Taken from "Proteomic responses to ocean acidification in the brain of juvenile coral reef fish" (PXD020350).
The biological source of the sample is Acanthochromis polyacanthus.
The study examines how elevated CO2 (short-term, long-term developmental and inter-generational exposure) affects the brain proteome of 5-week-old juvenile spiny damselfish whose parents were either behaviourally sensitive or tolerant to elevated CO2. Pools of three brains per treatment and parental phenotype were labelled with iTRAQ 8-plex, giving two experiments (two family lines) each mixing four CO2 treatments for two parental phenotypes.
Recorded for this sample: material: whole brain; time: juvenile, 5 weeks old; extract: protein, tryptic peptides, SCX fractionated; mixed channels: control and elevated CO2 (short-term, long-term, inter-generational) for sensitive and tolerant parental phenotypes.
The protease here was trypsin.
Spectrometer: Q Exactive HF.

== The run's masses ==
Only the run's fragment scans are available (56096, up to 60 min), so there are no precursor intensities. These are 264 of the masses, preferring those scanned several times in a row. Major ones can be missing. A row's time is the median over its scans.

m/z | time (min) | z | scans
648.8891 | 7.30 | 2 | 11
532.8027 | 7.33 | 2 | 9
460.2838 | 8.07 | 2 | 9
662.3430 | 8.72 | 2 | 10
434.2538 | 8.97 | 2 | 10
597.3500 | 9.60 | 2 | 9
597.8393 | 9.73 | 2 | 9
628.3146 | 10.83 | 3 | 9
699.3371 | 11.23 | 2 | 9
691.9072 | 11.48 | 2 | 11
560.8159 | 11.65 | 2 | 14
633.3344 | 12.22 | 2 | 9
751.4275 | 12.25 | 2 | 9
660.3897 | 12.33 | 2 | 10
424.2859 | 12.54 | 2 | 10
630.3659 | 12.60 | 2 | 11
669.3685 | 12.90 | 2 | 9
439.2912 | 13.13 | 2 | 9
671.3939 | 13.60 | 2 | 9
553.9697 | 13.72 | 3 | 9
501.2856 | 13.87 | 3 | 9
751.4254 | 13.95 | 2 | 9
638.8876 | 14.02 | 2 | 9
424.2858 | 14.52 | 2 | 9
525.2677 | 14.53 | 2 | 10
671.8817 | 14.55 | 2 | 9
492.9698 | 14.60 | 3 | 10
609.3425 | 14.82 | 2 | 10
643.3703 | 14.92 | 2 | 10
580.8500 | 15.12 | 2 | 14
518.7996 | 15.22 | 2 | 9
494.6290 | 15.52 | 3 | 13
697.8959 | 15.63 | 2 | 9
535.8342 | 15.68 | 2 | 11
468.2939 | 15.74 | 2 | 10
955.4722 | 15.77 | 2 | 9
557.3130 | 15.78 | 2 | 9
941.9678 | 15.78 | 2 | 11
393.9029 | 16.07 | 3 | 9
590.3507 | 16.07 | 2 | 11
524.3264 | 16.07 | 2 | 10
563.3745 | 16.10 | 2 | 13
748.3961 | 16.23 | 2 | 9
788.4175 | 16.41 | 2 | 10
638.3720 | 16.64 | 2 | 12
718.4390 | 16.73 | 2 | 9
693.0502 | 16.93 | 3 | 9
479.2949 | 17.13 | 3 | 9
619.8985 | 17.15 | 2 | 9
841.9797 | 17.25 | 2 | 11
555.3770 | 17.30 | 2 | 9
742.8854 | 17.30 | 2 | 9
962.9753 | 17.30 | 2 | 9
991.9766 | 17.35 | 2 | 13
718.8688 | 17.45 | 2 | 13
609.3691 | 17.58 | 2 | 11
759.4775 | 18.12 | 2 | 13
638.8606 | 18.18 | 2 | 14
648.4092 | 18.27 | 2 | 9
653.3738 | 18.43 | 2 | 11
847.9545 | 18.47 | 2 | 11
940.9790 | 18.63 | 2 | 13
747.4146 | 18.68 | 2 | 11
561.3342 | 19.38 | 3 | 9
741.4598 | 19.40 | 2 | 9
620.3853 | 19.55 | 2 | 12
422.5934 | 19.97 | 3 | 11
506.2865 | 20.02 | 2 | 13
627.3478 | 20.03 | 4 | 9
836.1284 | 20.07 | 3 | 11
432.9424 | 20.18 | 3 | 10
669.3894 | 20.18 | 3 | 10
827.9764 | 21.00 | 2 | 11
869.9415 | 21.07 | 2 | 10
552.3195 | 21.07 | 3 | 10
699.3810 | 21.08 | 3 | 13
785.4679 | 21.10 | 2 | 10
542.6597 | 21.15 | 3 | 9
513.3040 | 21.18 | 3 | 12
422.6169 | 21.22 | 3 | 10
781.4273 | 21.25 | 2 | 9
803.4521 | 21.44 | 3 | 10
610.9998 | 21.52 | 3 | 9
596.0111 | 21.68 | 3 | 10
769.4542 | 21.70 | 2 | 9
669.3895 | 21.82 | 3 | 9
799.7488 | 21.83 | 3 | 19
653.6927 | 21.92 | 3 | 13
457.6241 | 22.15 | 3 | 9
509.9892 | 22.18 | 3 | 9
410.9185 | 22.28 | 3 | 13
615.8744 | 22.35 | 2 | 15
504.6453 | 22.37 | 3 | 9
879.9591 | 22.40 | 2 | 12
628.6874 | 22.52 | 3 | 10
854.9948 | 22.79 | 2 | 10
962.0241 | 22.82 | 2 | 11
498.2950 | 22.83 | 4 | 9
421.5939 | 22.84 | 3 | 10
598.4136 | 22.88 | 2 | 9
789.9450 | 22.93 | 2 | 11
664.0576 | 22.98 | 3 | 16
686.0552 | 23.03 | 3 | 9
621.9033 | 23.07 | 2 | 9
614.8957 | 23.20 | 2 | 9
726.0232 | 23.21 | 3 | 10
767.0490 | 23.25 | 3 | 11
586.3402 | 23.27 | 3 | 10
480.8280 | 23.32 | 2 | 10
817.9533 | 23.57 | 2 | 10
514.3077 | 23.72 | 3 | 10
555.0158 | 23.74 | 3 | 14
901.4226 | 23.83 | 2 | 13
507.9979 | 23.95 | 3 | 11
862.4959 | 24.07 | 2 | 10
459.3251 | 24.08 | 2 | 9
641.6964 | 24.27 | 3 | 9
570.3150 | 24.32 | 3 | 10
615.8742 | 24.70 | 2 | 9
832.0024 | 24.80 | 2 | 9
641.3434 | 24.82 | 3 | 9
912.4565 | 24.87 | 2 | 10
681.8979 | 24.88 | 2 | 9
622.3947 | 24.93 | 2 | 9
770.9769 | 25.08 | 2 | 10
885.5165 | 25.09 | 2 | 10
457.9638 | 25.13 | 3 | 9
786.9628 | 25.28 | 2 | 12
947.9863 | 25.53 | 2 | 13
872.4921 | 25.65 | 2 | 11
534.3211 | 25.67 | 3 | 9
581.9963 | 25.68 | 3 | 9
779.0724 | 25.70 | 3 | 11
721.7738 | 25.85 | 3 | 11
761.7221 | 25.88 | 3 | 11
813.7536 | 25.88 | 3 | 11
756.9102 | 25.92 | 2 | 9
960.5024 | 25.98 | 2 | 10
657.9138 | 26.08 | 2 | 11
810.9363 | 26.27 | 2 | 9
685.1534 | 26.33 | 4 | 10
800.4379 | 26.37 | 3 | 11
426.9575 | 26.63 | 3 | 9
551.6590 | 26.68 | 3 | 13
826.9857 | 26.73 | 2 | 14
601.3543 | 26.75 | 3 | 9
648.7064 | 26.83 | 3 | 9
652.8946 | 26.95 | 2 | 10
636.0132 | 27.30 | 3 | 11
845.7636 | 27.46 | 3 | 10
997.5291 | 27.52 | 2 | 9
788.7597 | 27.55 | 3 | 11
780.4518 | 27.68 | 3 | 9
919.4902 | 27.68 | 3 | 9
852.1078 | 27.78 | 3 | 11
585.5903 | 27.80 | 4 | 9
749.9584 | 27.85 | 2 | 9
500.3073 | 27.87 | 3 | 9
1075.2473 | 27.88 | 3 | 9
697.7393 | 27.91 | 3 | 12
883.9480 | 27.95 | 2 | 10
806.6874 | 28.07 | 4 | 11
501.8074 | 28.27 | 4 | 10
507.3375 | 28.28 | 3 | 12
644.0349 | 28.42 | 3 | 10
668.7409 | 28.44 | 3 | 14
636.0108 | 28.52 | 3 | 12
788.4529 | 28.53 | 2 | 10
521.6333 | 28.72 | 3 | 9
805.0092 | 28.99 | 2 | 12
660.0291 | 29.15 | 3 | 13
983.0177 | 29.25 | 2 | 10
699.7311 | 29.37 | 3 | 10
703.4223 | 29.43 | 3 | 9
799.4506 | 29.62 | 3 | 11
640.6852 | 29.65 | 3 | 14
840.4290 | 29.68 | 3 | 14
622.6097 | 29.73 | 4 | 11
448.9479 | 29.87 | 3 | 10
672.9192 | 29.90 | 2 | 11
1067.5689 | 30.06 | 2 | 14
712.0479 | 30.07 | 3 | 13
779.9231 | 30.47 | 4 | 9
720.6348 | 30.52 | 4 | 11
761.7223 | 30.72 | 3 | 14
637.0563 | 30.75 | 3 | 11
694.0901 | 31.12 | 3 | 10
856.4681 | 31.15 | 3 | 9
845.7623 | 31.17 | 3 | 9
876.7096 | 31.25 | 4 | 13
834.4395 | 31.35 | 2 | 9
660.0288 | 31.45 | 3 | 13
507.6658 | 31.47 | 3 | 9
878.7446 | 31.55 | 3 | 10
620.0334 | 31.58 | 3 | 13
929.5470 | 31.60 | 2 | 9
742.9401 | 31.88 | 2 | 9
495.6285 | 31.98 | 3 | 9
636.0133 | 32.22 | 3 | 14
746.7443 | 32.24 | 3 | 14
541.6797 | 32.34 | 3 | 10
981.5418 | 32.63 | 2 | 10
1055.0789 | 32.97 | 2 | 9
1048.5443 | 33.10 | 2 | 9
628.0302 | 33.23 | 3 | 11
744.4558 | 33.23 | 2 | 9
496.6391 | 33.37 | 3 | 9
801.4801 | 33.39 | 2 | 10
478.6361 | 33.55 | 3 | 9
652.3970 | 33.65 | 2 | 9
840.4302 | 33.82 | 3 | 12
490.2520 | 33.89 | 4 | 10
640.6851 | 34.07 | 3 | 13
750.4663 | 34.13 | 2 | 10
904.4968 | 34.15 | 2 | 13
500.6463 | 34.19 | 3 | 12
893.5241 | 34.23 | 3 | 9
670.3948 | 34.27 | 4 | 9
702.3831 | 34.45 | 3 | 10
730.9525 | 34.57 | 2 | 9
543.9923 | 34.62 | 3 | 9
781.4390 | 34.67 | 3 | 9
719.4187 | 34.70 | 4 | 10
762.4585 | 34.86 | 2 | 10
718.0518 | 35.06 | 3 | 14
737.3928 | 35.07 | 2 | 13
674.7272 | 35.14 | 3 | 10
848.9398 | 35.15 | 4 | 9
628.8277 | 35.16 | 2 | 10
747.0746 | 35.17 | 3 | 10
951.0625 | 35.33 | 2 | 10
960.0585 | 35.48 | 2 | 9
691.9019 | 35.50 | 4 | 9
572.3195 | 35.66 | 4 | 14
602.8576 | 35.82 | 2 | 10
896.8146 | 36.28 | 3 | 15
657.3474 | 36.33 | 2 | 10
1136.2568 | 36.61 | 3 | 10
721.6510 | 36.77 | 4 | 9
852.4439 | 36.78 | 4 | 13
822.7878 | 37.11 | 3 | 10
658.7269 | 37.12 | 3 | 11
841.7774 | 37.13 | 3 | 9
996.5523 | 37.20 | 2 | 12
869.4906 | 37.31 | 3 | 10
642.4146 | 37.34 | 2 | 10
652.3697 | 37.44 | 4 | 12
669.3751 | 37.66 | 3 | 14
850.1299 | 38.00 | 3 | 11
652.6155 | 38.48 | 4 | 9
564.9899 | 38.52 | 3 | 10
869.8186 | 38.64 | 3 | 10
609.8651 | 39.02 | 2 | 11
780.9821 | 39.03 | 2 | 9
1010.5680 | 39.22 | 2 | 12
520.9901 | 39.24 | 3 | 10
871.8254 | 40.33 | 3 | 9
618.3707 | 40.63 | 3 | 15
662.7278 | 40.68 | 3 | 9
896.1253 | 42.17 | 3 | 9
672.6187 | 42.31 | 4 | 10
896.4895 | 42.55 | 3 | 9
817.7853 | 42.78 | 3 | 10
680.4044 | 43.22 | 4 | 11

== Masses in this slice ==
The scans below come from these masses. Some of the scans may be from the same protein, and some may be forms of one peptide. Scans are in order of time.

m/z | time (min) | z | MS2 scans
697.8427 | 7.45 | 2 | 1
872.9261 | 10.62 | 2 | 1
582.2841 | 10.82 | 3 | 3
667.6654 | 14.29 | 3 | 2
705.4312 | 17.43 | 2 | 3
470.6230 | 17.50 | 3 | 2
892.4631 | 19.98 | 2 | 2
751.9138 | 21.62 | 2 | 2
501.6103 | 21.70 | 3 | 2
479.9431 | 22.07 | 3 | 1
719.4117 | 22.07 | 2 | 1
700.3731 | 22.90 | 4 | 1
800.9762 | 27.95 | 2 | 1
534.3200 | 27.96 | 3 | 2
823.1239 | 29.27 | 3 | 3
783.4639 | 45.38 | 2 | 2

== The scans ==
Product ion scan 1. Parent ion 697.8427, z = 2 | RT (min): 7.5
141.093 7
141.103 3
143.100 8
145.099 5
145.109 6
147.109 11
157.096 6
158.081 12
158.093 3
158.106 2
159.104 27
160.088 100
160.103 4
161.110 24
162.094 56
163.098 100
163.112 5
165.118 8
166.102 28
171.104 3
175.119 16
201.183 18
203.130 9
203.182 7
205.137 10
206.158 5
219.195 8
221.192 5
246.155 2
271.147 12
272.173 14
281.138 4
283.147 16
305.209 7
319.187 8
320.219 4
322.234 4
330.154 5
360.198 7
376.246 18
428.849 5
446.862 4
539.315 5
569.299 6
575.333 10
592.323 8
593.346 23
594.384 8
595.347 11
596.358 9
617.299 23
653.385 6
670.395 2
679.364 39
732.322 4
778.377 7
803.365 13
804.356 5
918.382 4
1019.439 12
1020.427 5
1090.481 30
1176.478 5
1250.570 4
Proposed peptide: (+304.21)-ATDADAGENAR (90%)
Source protein: Protocadherin gamma-C3 (A0A3Q1EMV2)
Annotation:
| m/z | ion |
|---|---|
| 158.093 | y1-NH3 |
| 175.119 | y1 |
| 246.155 | y2 |
| 360.198 | y3 |
| 376.246 | b1 |
| 592.323 | b3 |
| 617.299 | y6 |
| 732.322 | y7 |
| 778.377 | b5 |
| 803.365 | y8 |
| 918.382 | y9 |
| 1019.439 | y10 |

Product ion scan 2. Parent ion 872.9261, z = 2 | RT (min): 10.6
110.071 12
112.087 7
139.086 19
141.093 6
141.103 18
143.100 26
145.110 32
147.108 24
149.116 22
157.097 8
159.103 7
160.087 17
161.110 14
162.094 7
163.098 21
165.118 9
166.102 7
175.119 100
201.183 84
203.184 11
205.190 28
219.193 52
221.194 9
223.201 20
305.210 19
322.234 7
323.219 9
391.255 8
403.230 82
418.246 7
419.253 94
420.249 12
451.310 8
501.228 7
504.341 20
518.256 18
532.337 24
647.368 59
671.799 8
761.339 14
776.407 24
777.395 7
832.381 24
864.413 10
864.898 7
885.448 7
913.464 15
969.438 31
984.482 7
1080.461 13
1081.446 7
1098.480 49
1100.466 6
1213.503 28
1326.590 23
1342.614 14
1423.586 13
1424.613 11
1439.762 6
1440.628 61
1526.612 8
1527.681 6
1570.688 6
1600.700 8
Proposed peptide: (+304.21)-NIDEHANEDVER (99%)
Source protein: small monomeric GTPase (A0A3Q1F0V4)
Annotation:
| m/z | ion |
|---|---|
| 110.071 | immonium H |
| 112.087 | immonium R-NH3 |
| 175.119 | y1 |
| 305.210 | intact tag |
| 391.255 | a1 |
| 403.230 | y3 |
| 419.253 | b1 |
| 501.228 | y4-NH3 |
| 504.341 | a2 |
| 518.256 | y4 |
| 532.337 | b2 |
| 647.368 | b3 |
| 761.339 | y6 |
| 776.407 | b4 |
| 832.381 | y7 |
| 864.413 | parent-NH3^2+ |
| 913.464 | b5 |
| 969.438 | y8 |
| 1080.461 | y9-H2O |
| 1081.446 | y9-NH3 |
| 1098.480 | y9 |
| 1213.503 | y10 |
| 1326.590 | y11 |
| 1342.614 | b9 |

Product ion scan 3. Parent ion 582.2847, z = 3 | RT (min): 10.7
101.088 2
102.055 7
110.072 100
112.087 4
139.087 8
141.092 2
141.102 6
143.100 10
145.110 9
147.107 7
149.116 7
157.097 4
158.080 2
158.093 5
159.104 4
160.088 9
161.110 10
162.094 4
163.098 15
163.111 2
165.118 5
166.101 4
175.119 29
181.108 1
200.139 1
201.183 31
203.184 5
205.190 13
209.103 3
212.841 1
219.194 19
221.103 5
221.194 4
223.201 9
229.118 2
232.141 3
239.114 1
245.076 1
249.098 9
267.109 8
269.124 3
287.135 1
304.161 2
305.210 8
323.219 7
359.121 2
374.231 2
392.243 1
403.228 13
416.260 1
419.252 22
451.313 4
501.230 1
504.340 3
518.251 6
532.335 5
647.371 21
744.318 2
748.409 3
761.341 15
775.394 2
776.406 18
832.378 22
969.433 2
The same neutral mass as scan 2, in a different charge state and at about the same time. Recurring here: that scan's b3, b4, y1, y3, y4, y6, y7 and y8.
Proposed peptide: (+304.21)-NIDEHANEDVER (99%)
Source protein: small monomeric GTPase (A0A3Q1F0V4)
Annotation:
| m/z | ion |
|---|---|
| 102.055 | immonium E |
| 110.072 | immonium H |
| 112.087 | immonium R-NH3 |
| 158.093 | y1-NH3 |
| 175.119 | y1 |
| 181.108 | internal HA-CO |
| 209.103 | internal HA |
| 229.118 | internal ID |
| 239.114 | internal EH-CO |
| 245.076 | internal DE |
| 249.098 | internal EH-H2O |
| 267.109 | internal EH |
| 287.135 | y2-NH3 |
| 304.161 | y2 |
| 305.210 | intact tag |
| 359.121 | internal NED |
| 403.228 | y3 |
| 419.252 | b1 |
| 501.230 | y4-NH3 |
| 504.340 | a2 |
| 518.251 | y4 |
| 532.335 | b2 |
| 647.371 | b3 |
| 744.318 | y6-NH3 |
| 748.409 | a4 |
| 761.341 | y6 |
| 776.406 | b4 |
| 832.378 | y7 |
| 969.433 | y8 |

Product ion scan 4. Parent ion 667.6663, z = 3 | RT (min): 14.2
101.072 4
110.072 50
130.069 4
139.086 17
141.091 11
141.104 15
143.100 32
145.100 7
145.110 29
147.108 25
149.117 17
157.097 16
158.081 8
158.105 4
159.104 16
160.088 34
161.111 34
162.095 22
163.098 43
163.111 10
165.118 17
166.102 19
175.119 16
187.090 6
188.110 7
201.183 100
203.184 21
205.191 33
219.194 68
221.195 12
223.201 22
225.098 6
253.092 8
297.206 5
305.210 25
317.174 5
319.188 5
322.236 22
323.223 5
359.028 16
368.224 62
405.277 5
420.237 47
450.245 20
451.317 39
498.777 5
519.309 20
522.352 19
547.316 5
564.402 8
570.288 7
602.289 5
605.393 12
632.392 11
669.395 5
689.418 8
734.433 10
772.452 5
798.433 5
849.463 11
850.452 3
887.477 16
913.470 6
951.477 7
Proposed peptide: (+304.21)-DVLGM(+15.99)DHDEM(+15.99)AK(+304.21) (99%)
Source protein: 6-phosphogluconate dehydrogenase, decarboxylating (A0A3Q1F210)
Annotation:
| m/z | ion |
|---|---|
| 110.072 | immonium H |
| 305.210 | intact tag |
| 420.237 | b1 |
| 451.317 | y1 |
| 519.309 | b2 |
| 522.352 | y2 |
| 602.289 | b8^2+ |
| 605.393 | y3-CH4SO |
| 632.392 | b3 |
| 669.395 | y3 |
| 689.418 | b4 |
| 734.433 | y4-CH4SO |
| 772.452 | b5-CH4SO |
| 798.433 | y4 |
| 849.463 | y5-CH4SO |
| 887.477 | b6-CH4SO |
| 913.470 | y5 |
| 951.477 | b6 |

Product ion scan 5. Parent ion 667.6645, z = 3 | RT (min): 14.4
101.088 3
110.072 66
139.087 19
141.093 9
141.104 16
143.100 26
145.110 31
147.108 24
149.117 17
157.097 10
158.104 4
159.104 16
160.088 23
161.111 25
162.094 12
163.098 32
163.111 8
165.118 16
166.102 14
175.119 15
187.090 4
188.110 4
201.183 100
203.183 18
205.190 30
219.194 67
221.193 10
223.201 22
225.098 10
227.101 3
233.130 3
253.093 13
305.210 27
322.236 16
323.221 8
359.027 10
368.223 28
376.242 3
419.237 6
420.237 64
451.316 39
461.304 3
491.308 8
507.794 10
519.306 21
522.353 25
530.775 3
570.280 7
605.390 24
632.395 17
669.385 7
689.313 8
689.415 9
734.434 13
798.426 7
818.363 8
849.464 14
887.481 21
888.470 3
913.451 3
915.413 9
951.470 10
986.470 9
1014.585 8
The same precursor as scan 4 and at about the same time. Shared peaks include scan 4's b3, b4, b6, y1, y2, y3, y4 and y5.
Proposed peptide: (+304.21)-DVLGM(+15.99)DHDEM(+15.99)AK(+304.21) (99%)
Source protein: 6-phosphogluconate dehydrogenase, decarboxylating (A0A3Q1F210)
Annotation:
| m/z | ion |
|---|---|
| 110.072 | immonium H |
| 305.210 | intact tag |
| 420.237 | b1 |
| 451.316 | y1 |
| 491.308 | a2 |
| 519.306 | b2 |
| 522.353 | y2 |
| 605.390 | y3-CH4SO |
| 632.395 | b3 |
| 669.385 | y3 |
| 689.415 | b4 |
| 734.434 | y4-CH4SO |
| 798.426 | y4 |
| 913.451 | y5 |
| 951.470 | b6 |
Probable second peptide in the scan: (+304.21)-RVEPLDAPEGSSPGER, 3+, precursor 667.35. Ions: y1 175.119, y7 689.313, y8 818.363, y9 915.413, b6 1014.585

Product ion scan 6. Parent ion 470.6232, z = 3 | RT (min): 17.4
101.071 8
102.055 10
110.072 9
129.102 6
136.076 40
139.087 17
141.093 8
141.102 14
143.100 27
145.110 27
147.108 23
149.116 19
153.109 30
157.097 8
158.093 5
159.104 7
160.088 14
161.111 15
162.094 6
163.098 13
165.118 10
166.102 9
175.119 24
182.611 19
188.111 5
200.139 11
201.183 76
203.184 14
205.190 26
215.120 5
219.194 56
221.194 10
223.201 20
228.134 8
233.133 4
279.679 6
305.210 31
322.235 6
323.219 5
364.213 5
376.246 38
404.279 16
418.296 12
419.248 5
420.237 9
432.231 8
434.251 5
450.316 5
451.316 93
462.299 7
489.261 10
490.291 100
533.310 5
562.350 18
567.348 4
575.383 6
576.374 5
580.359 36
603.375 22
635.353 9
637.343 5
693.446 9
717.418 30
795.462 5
Proposed peptide: (+304.21)-ANINIEK(+304.21) (99%)
Source protein: small monomeric GTPase (A0A3Q1F0V4)
Annotation:
| m/z | ion |
|---|---|
| 102.055 | immonium E |
| 305.210 | intact tag |
| 376.246 | b1 |
| 451.316 | y1 |
| 462.299 | a2 |
| 490.291 | b2 |
| 562.350 | y2-H2O |
| 575.383 | a3 |
| 580.359 | y2 |
| 603.375 | b3 |
| 693.446 | y3 |
| 717.418 | b4 |

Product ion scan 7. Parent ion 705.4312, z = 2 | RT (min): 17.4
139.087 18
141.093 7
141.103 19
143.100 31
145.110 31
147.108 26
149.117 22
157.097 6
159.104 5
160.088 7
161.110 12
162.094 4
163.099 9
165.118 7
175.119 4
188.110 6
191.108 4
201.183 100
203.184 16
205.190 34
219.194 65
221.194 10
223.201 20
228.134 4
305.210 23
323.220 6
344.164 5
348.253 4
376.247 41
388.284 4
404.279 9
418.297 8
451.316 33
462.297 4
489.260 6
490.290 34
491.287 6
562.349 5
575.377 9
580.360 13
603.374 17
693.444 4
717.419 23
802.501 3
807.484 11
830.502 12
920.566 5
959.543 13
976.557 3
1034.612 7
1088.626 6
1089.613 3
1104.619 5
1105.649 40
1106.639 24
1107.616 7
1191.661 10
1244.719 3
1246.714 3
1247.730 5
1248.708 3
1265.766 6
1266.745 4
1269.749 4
The same neutral mass as scan 6, in a different charge state and at about the same time. Shared peaks include scan 6's b1, b2, b3, b4, y1, y2 and y3.
Proposed peptide: (+304.21)-ANINIEK(+304.21) (99%)
Source protein: small monomeric GTPase (A0A3Q1F0V4)
Annotation:
| m/z | ion |
|---|---|
| 305.210 | intact tag |
| 348.253 | a1 |
| 376.247 | b1 |
| 451.316 | y1 |
| 462.297 | a2 |
| 490.290 | b2 |
| 562.349 | y2-H2O |
| 575.377 | a3 |
| 580.360 | y2 |
| 603.374 | b3 |
| 693.444 | y3 |
| 717.419 | b4 |
| 802.501 | a5 |
| 807.484 | y4 |
| 830.502 | b5 |
| 920.566 | y5 |
| 959.543 | b6 |
| 1034.612 | y6 |

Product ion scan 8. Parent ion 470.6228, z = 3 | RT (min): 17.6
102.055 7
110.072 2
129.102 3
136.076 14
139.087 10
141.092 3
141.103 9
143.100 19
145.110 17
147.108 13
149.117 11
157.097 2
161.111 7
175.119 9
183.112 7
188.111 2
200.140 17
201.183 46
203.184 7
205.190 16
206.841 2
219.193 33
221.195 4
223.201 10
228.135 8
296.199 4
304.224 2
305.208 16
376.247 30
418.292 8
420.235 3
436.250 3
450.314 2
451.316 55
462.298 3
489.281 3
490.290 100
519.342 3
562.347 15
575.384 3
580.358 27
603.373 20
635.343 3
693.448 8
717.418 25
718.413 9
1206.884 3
Same precursor as scan 6 and at about the same time. Shared peaks include scan 6's b1, b2, b3, b4, y1 and y2.
Proposed peptide: (+304.21)-ANINIEK(+304.21) (99%)
Source protein: small monomeric GTPase (A0A3Q1F0V4)
Annotation:
| m/z | ion |
|---|---|
| 102.055 | immonium E |
| 200.140 | internal NI-CO |
| 228.135 | internal NI |
| 376.247 | b1 |
| 451.316 | y1 |
| 462.298 | a2 |
| 490.290 | b2 |
| 562.347 | y2-H2O |
| 575.384 | a3 |
| 580.358 | y2 |
| 603.373 | b3 |
| 717.418 | b4 |

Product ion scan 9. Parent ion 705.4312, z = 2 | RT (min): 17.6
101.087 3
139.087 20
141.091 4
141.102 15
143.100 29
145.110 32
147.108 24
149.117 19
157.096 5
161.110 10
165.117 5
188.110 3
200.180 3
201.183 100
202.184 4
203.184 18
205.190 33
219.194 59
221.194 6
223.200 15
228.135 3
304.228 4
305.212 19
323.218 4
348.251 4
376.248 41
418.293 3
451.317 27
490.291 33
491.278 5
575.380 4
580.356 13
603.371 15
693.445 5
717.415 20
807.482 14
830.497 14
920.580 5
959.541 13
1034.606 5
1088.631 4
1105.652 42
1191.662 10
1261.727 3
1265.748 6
Same precursor as scan 7 and at about the same time. Recurring here: that scan's b4, b5, b6, y1, y2, y3, y4 and y6.
Proposed peptide: (+304.21)-ANINIEK(+304.21) (99%)
Source protein: small monomeric GTPase (A0A3Q1F0V4)
Annotation:
| m/z | ion |
|---|---|
| 305.212 | intact tag |
| 348.251 | a1 |
| 376.248 | b1 |
| 451.317 | y1 |
| 490.291 | b2 |
| 575.380 | a3 |
| 580.356 | y2 |
| 603.371 | b3 |
| 693.445 | y3 |
| 717.415 | b4 |
| 807.482 | y4 |
| 830.497 | b5 |
| 959.541 | b6 |
| 1034.606 | y6 |

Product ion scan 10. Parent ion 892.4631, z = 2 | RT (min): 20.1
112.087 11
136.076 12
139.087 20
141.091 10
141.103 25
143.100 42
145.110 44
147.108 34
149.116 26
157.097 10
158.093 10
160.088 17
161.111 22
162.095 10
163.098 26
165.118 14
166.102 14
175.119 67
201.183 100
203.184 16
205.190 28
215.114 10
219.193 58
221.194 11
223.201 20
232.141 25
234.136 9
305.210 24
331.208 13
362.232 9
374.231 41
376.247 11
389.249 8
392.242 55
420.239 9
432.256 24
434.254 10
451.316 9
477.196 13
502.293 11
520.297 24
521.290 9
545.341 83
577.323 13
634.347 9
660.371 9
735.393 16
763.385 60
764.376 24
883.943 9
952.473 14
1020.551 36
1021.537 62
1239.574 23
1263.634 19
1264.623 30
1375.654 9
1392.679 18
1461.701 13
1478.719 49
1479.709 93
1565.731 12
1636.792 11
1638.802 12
Proposed peptide: unknown
A peptide near this m/z would explain some peaks: (+304.21)-SQGGEPTYNITVGR, 2+, precursor 891.97. Ions: y1 175.119, y2 232.141, y3 331.208, y4 432.256, y5 545.341, b3 577.323, b4 634.347, b5 763.385, y9 1020.551, y12 1263.634

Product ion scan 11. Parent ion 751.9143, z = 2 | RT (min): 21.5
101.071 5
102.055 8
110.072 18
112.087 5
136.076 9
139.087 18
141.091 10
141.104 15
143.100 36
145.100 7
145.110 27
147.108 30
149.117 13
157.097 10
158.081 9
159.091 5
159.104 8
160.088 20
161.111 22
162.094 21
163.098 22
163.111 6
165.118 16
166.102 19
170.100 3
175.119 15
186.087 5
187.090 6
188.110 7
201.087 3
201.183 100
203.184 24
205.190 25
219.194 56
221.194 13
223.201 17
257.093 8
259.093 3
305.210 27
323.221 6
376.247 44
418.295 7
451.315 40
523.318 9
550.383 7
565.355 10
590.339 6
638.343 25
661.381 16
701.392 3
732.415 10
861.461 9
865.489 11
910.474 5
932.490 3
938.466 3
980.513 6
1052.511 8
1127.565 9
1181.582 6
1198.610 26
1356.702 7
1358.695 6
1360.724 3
Proposed peptide: (+304.21)-AFDNWNK(+304.21) (99%)
Source protein: 6-phosphogluconate dehydrogenase, decarboxylating (A0A3Q1F210)
Annotation:
| m/z | ion |
|---|---|
| 159.091 | immonium W |
| 305.210 | intact tag |
| 376.247 | b1 |
| 451.315 | y1 |
| 523.318 | b2 |
| 565.355 | y2 |
| 638.343 | b3 |
| 865.489 | y4 |
| 910.474 | a5 |
| 938.466 | b5 |
| 980.513 | y5 |
| 1052.511 | b6 |
| 1127.565 | y6 |
Probable second peptide in the scan: (+304.21)-GEVAAEANAASADAATVK(+304.21), 3+, precursor 752.08. Ions: y2 550.383, b4 661.381, b5 732.415, b6 861.461, b7 932.490

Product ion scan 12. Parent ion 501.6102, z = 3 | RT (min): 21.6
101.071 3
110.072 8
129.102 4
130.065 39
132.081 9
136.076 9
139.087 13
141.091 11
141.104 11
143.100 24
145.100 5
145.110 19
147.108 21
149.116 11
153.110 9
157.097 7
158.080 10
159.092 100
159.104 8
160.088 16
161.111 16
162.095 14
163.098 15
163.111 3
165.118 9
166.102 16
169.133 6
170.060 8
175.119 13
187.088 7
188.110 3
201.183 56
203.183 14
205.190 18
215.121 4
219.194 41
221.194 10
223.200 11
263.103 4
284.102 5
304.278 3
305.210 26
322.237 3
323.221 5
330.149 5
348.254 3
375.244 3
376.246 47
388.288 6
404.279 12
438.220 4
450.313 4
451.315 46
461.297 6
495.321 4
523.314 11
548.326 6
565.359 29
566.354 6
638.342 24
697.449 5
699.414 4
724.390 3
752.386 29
Same neutral mass as scan 11, at another charge and at about the same time. Recurring here: that scan's b1, b2, b3, y1 and y2.
Proposed peptide: (+304.21)-AFDNWNK(+304.21) (98%)
Source protein: 6-phosphogluconate dehydrogenase, decarboxylating (A0A3Q1F210)
Annotation:
| m/z | ion |
|---|---|
| 159.092 | immonium W |
| 305.210 | intact tag |
| 348.254 | a1 |
| 376.246 | b1 |
| 451.315 | y1 |
| 495.321 | a2 |
| 523.314 | b2 |
| 548.326 | y2-NH3 |
| 565.359 | y2 |
| 638.342 | b3 |
| 724.390 | a4 |
| 752.386 | b4 |

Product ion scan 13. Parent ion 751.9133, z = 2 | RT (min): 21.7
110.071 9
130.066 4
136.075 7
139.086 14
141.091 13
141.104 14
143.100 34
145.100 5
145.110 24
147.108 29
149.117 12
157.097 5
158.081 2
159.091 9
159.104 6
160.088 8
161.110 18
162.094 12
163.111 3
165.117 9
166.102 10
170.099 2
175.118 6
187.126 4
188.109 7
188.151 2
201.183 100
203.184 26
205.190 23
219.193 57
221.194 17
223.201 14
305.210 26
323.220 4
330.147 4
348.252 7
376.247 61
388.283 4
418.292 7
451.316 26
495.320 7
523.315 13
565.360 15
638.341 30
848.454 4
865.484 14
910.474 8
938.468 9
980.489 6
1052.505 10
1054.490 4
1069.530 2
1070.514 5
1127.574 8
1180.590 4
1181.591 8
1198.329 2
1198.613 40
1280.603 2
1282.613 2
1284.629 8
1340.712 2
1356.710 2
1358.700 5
Same precursor as scan 11 and at about the same time. Shared peaks include that scan's b2, b3, b5, b6, y1, y2, y4 and y6.
Proposed peptide: (+304.21)-AFDNWNK(+304.21) (98%)
Source protein: 6-phosphogluconate dehydrogenase, decarboxylating (A0A3Q1F210)
Annotation:
| m/z | ion |
|---|---|
| 159.091 | immonium W |
| 305.210 | intact tag |
| 348.252 | a1 |
| 376.247 | b1 |
| 451.316 | y1 |
| 495.320 | a2 |
| 523.315 | b2 |
| 565.360 | y2 |
| 638.341 | b3 |
| 848.454 | y4-NH3 |
| 865.484 | y4 |
| 910.474 | a5 |
| 938.468 | b5 |
| 1052.505 | b6 |
| 1127.574 | y6 |

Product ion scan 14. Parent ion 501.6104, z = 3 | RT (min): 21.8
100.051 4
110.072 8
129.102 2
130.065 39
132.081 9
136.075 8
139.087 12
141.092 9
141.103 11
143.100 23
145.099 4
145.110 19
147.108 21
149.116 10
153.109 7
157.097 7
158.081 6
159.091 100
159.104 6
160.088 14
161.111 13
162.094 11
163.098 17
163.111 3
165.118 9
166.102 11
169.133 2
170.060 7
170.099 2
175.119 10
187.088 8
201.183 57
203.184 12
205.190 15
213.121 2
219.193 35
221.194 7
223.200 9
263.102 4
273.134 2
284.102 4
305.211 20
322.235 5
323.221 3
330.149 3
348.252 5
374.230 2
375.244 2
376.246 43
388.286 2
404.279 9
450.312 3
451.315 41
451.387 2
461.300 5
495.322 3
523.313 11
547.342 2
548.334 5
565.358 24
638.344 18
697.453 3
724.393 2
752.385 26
The same precursor as scan 12 and at about the same time. Recurring here: that scan's b1, b2, b3, b4, y1 and y2.
Proposed peptide: (+304.21)-AFDNWNK(+304.21) (99%)
Source protein: 6-phosphogluconate dehydrogenase, decarboxylating (A0A3Q1F210)
Annotation:
| m/z | ion |
|---|---|
| 159.091 | immonium W |
| 305.211 | intact tag |
| 348.252 | a1 |
| 376.246 | b1 |
| 451.315 | y1 |
| 495.322 | a2 |
| 523.313 | b2 |
| 548.334 | y2-NH3 |
| 565.358 | y2 |
| 638.344 | b3 |
| 724.393 | a4 |
| 752.385 | b4 |

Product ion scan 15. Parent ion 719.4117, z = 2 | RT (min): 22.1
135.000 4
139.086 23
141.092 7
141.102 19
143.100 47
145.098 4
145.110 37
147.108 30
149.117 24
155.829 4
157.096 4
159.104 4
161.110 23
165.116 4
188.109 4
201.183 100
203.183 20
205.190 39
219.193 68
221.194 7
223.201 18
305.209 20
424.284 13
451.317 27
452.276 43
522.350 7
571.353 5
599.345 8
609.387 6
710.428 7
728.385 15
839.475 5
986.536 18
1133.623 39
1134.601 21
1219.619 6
Proposed peptide: (+304.21)-FFETSAK(+304.21) (99%)
Source protein: small monomeric GTPase (A0A3Q1F0V4)
Annotation:
| m/z | ion |
|---|---|
| 305.209 | intact tag |
| 424.284 | a1 |
| 451.317 | y1 |
| 452.276 | b1 |
| 522.350 | y2 |
| 571.353 | a2 |
| 599.345 | b2 |
| 609.387 | y3 |
| 710.428 | y4 |
| 728.385 | b3 |
| 839.475 | y5 |
| 986.536 | y6 |

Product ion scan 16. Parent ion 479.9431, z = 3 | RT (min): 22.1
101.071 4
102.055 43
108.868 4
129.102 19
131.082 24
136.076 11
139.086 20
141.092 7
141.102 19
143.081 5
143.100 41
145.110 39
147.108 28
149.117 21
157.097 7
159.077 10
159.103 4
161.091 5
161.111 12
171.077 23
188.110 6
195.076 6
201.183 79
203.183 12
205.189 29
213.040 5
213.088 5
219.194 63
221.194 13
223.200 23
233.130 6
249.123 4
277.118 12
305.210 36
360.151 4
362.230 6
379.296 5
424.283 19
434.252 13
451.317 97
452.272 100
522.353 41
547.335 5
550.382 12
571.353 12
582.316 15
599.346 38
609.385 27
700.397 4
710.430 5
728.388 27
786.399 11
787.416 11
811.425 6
The same neutral mass as scan 15, in a different charge state and at about the same time. The peaks in common include that scan's b1, b2, b3, y1, y2, y3 and y4.
Proposed peptide: (+304.21)-FFETSAK(+304.21) (99%)
Source protein: small monomeric GTPase (A0A3Q1F0V4)
Annotation:
| m/z | ion |
|---|---|
| 102.055 | immonium E |
| 305.210 | intact tag |
| 424.283 | a1 |
| 451.317 | y1 |
| 452.272 | b1 |
| 522.353 | y2 |
| 571.353 | a2 |
| 599.346 | b2 |
| 609.385 | y3 |
| 700.397 | a3 |
| 710.430 | y4 |
| 728.388 | b3 |
| 811.425 | b4-H2O |

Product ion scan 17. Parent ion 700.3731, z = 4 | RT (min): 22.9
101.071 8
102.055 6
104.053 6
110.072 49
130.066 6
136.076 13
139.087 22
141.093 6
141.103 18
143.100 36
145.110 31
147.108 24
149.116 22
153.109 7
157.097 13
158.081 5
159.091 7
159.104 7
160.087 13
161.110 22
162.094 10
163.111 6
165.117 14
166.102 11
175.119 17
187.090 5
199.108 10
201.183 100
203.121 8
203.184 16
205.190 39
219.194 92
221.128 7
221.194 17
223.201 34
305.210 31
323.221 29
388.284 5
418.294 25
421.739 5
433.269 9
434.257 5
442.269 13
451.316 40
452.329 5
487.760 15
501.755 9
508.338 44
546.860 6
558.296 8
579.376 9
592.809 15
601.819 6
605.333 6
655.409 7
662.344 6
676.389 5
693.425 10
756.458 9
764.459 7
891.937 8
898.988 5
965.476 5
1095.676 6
Proposed peptide: (+304.21)-QNQGGEDDK(+304.21)SDFITFGK(+304.21) (90%)
Source protein: Protocadherin gamma-C3 (A0A3Q1EMV2)
Annotation:
| m/z | ion |
|---|---|
| 101.071 | immonium Q |
| 102.055 | immonium E |
| 305.210 | intact tag |
| 433.269 | b1 |
| 451.316 | y1 |
| 508.338 | y2 |
| 655.409 | y3 |
| 756.458 | y4 |
| 891.937 | b11^2+ |
| 965.476 | b12^2+ |

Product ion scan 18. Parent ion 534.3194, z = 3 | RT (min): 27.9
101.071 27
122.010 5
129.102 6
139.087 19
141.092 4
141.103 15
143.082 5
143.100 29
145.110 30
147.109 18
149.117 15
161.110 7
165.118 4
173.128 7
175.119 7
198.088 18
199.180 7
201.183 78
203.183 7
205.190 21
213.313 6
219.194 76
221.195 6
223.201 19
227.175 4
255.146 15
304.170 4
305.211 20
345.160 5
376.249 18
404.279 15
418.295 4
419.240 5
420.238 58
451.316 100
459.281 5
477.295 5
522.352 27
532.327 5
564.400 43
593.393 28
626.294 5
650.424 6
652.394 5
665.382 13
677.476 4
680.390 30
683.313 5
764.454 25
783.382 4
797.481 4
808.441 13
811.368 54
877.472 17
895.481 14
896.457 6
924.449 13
Proposed peptide: (+304.21)-DIFQSIAAK(+304.21) (99%)
Source protein: 6-phosphogluconate dehydrogenase, decarboxylating (A0A3Q1F210)
Annotation:
| m/z | ion |
|---|---|
| 101.071 | immonium Q |
| 305.211 | intact tag |
| 420.238 | b1 |
| 451.316 | y1 |
| 522.352 | y2 |
| 593.393 | y3 |
| 652.394 | a3 |
| 680.390 | b3 |
| 808.441 | b4 |
| 877.472 | b5-H2O |
| 895.481 | b5 |

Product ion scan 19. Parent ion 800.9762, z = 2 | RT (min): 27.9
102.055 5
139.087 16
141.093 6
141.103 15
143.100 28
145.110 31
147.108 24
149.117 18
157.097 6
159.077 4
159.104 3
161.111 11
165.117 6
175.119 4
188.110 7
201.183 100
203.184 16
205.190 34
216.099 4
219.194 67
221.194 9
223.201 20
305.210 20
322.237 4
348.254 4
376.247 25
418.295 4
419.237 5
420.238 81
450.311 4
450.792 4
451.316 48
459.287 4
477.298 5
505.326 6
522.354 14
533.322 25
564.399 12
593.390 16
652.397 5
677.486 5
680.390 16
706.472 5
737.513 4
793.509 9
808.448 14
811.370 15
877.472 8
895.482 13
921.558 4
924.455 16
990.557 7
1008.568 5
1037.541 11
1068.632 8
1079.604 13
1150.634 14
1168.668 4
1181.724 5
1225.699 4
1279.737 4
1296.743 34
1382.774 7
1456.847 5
Same neutral mass as scan 18, at another charge and at about the same time. Recurring here: scan 18's b1, b3, b4, b5, y1, y2 and y3.
Proposed peptide: (+304.21)-DIFQSIAAK(+304.21) (99%)
Source protein: 6-phosphogluconate dehydrogenase, decarboxylating (A0A3Q1F210)
Annotation:
| m/z | ion |
|---|---|
| 305.210 | intact tag |
| 420.238 | b1 |
| 451.316 | y1 |
| 505.326 | a2 |
| 522.354 | y2 |
| 533.322 | b2 |
| 593.390 | y3 |
| 652.397 | a3 |
| 680.390 | b3 |
| 706.472 | y4 |
| 793.509 | y5 |
| 808.448 | b4 |
| 877.472 | b5-H2O |
| 895.482 | b5 |
| 921.558 | y6 |
| 990.557 | b6-H2O |
| 1008.568 | b6 |
| 1068.632 | y7 |
| 1079.604 | b7 |
| 1150.634 | b8 |
| 1181.724 | y8 |

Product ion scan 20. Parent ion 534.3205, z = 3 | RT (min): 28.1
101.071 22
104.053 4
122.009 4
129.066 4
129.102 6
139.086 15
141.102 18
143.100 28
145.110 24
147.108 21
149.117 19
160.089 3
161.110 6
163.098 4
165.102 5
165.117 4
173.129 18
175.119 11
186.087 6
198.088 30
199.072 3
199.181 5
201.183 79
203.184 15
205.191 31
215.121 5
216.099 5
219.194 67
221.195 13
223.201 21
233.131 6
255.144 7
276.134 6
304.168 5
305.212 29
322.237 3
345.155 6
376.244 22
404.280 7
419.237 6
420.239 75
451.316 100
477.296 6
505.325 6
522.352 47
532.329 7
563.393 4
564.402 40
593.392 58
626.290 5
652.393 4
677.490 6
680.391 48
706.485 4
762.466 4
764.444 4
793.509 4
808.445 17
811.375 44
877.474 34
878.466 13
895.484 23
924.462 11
Same neutral mass as scan 19, in a different charge state and at about the same time. Shared peaks include scan 19's b3, b4, b5, y1, y2, y3, y4 and y5.
Proposed peptide: (+304.21)-DIFQSIAAK(+304.21) (99%)
Source protein: 6-phosphogluconate dehydrogenase, decarboxylating (A0A3Q1F210)
Annotation:
| m/z | ion |
|---|---|
| 101.071 | immonium Q |
| 305.212 | intact tag |
| 420.239 | b1 |
| 451.316 | y1 |
| 505.325 | a2 |
| 522.352 | y2 |
| 593.392 | y3 |
| 652.393 | a3 |
| 680.391 | b3 |
| 706.485 | y4 |
| 793.509 | y5 |
| 808.445 | b4 |
| 877.474 | b5-H2O |
| 878.466 | b5-NH3 |
| 895.484 | b5 |

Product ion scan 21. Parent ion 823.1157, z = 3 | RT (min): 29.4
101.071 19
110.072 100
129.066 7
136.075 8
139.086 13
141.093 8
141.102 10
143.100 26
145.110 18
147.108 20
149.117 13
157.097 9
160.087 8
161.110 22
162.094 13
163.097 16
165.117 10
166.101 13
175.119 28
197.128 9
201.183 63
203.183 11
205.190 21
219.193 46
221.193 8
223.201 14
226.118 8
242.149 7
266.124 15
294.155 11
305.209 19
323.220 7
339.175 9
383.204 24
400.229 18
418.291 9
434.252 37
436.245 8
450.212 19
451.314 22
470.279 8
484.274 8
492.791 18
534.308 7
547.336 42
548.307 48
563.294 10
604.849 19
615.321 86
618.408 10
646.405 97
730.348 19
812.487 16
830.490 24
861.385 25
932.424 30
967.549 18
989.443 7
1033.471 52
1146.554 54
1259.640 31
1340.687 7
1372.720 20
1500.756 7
Proposed peptide: (+304.21)-ELVPSHQLILTAMDGGTPQR (99%)
Source protein: Protocadherin gamma-C3 (A0A3Q1EMV2)
Annotation:
| m/z | ion |
|---|---|
| 101.071 | immonium Q |
| 110.072 | immonium H |
| 175.119 | y1 |
| 197.128 | internal VP |
| 226.118 | internal PQ |
| 242.149 | internal QL |
| 266.124 | internal HQ |
| 305.209 | intact tag |
| 383.204 | y3-NH3 |
| 400.229 | y3 |
| 434.252 | b1 |
| 450.212 | internal PSHQ |
| 484.274 | b6^2+ |
| 547.336 | b2 |
| 548.307 | b7^2+ |
| 563.294 | internal PSHQL |
| 604.849 | b8^2+ |
| 615.321 | y6 |
| 618.408 | a3 |
| 646.405 | b3 |
| 730.348 | y7 |
| 812.487 | b5-H2O |
| 830.490 | b5 |
| 861.385 | y8 |
| 932.424 | y9 |
| 967.549 | b6 |
| 1033.471 | y10 |
| 1146.554 | y11 |
| 1259.640 | y12 |
| 1372.720 | y13 |

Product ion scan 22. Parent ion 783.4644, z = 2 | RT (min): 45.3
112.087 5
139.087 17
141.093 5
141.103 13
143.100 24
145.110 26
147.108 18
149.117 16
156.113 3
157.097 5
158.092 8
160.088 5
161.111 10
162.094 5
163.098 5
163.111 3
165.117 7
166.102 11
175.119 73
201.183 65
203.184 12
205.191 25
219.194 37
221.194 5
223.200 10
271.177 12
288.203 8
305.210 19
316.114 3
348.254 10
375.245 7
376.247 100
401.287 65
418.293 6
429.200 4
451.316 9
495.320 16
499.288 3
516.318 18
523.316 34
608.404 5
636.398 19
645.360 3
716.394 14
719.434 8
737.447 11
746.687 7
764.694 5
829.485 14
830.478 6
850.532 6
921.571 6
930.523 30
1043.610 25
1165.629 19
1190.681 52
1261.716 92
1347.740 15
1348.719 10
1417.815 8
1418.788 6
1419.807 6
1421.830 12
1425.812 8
Proposed peptide: (+304.21)-AFLTLAEDILR (99%)
Source protein: small monomeric GTPase (A0A3Q1F0V4)
Annotation:
| m/z | ion |
|---|---|
| 112.087 | immonium R-NH3 |
| 158.092 | y1-NH3 |
| 175.119 | y1 |
| 271.177 | y2-NH3 |
| 288.203 | y2 |
| 316.114 | internal AED |
| 348.254 | a1 |
| 376.247 | b1 |
| 401.287 | y3 |
| 429.200 | internal LAED |
| 495.320 | a2 |
| 499.288 | y4-NH3 |
| 516.318 | y4 |
| 523.316 | b2 |
| 608.404 | a3 |
| 636.398 | b3 |
| 645.360 | y5 |
| 716.394 | y6 |
| 719.434 | b4-H2O |
| 737.447 | b4 |
| 829.485 | y7 |
| 850.532 | b5 |
| 921.571 | b6 |
| 930.523 | y8 |
| 1043.610 | y9 |
| 1165.629 | b8 |
| 1190.681 | y10 |

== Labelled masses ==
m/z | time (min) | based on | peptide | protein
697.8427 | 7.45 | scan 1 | (+304.21)-ATDADAGENAR | Protocadherin gamma-C3 (A0A3Q1EMV2)
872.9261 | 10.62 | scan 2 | (+304.21)-NIDEHANEDVER | small monomeric GTPase (A0A3Q1F0V4)
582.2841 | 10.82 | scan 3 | (+304.21)-NIDEHANEDVER | small monomeric GTPase (A0A3Q1F0V4)
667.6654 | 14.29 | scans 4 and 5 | (+304.21)-DVLGM(+15.99)DHDEM(+15.99)AK(+304.21) | 6-phosphogluconate dehydrogenase, decarboxylating (A0A3Q1F210)
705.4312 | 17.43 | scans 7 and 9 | (+304.21)-ANINIEK(+304.21) | small monomeric GTPase (A0A3Q1F0V4)
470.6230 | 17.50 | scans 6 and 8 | (+304.21)-ANINIEK(+304.21) | small monomeric GTPase (A0A3Q1F0V4)
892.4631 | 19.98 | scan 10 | unlabelled | -
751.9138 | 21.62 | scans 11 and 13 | (+304.21)-AFDNWNK(+304.21) | 6-phosphogluconate dehydrogenase, decarboxylating (A0A3Q1F210)
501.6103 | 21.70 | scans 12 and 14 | (+304.21)-AFDNWNK(+304.21) | 6-phosphogluconate dehydrogenase, decarboxylating (A0A3Q1F210)
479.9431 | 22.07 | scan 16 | (+304.21)-FFETSAK(+304.21) | small monomeric GTPase (A0A3Q1F0V4)
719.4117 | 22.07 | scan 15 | (+304.21)-FFETSAK(+304.21) | small monomeric GTPase (A0A3Q1F0V4)
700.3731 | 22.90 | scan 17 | (+304.21)-QNQGGEDDK(+304.21)SDFITFGK(+304.21) | Protocadherin gamma-C3 (A0A3Q1EMV2)
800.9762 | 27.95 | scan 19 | (+304.21)-DIFQSIAAK(+304.21) | 6-phosphogluconate dehydrogenase, decarboxylating (A0A3Q1F210)
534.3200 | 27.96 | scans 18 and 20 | (+304.21)-DIFQSIAAK(+304.21) | 6-phosphogluconate dehydrogenase, decarboxylating (A0A3Q1F210)
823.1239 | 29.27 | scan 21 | (+304.21)-ELVPSHQLILTAMDGGTPQR | Protocadherin gamma-C3 (A0A3Q1EMV2)
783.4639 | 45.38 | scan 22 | (+304.21)-AFLTLAEDILR | small monomeric GTPase (A0A3Q1F0V4)

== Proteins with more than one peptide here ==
- Scans 1, 17 and 21: 3 peptides of Protocadherin gamma-C3 (A0A3Q1EMV2). These scans cover residues 206-225, 481-491 and 957-973 of its 1000 residues.
- Scans 2, 3, 6, 7, 8, 9, 15, 16 and 22: 4 peptides of small monomeric GTPase (A0A3Q1F0V4). These scans cover residues 106-117 and 148-172 of its 201 residues.
- Scans 4, 5, 11, 12, 13, 14, 18, 19 and 20: 3 peptides of 6-phosphogluconate dehydrogenase, decarboxylating (A0A3Q1F210). These scans cover residues 155-163 and 207-225 of its 483 residues.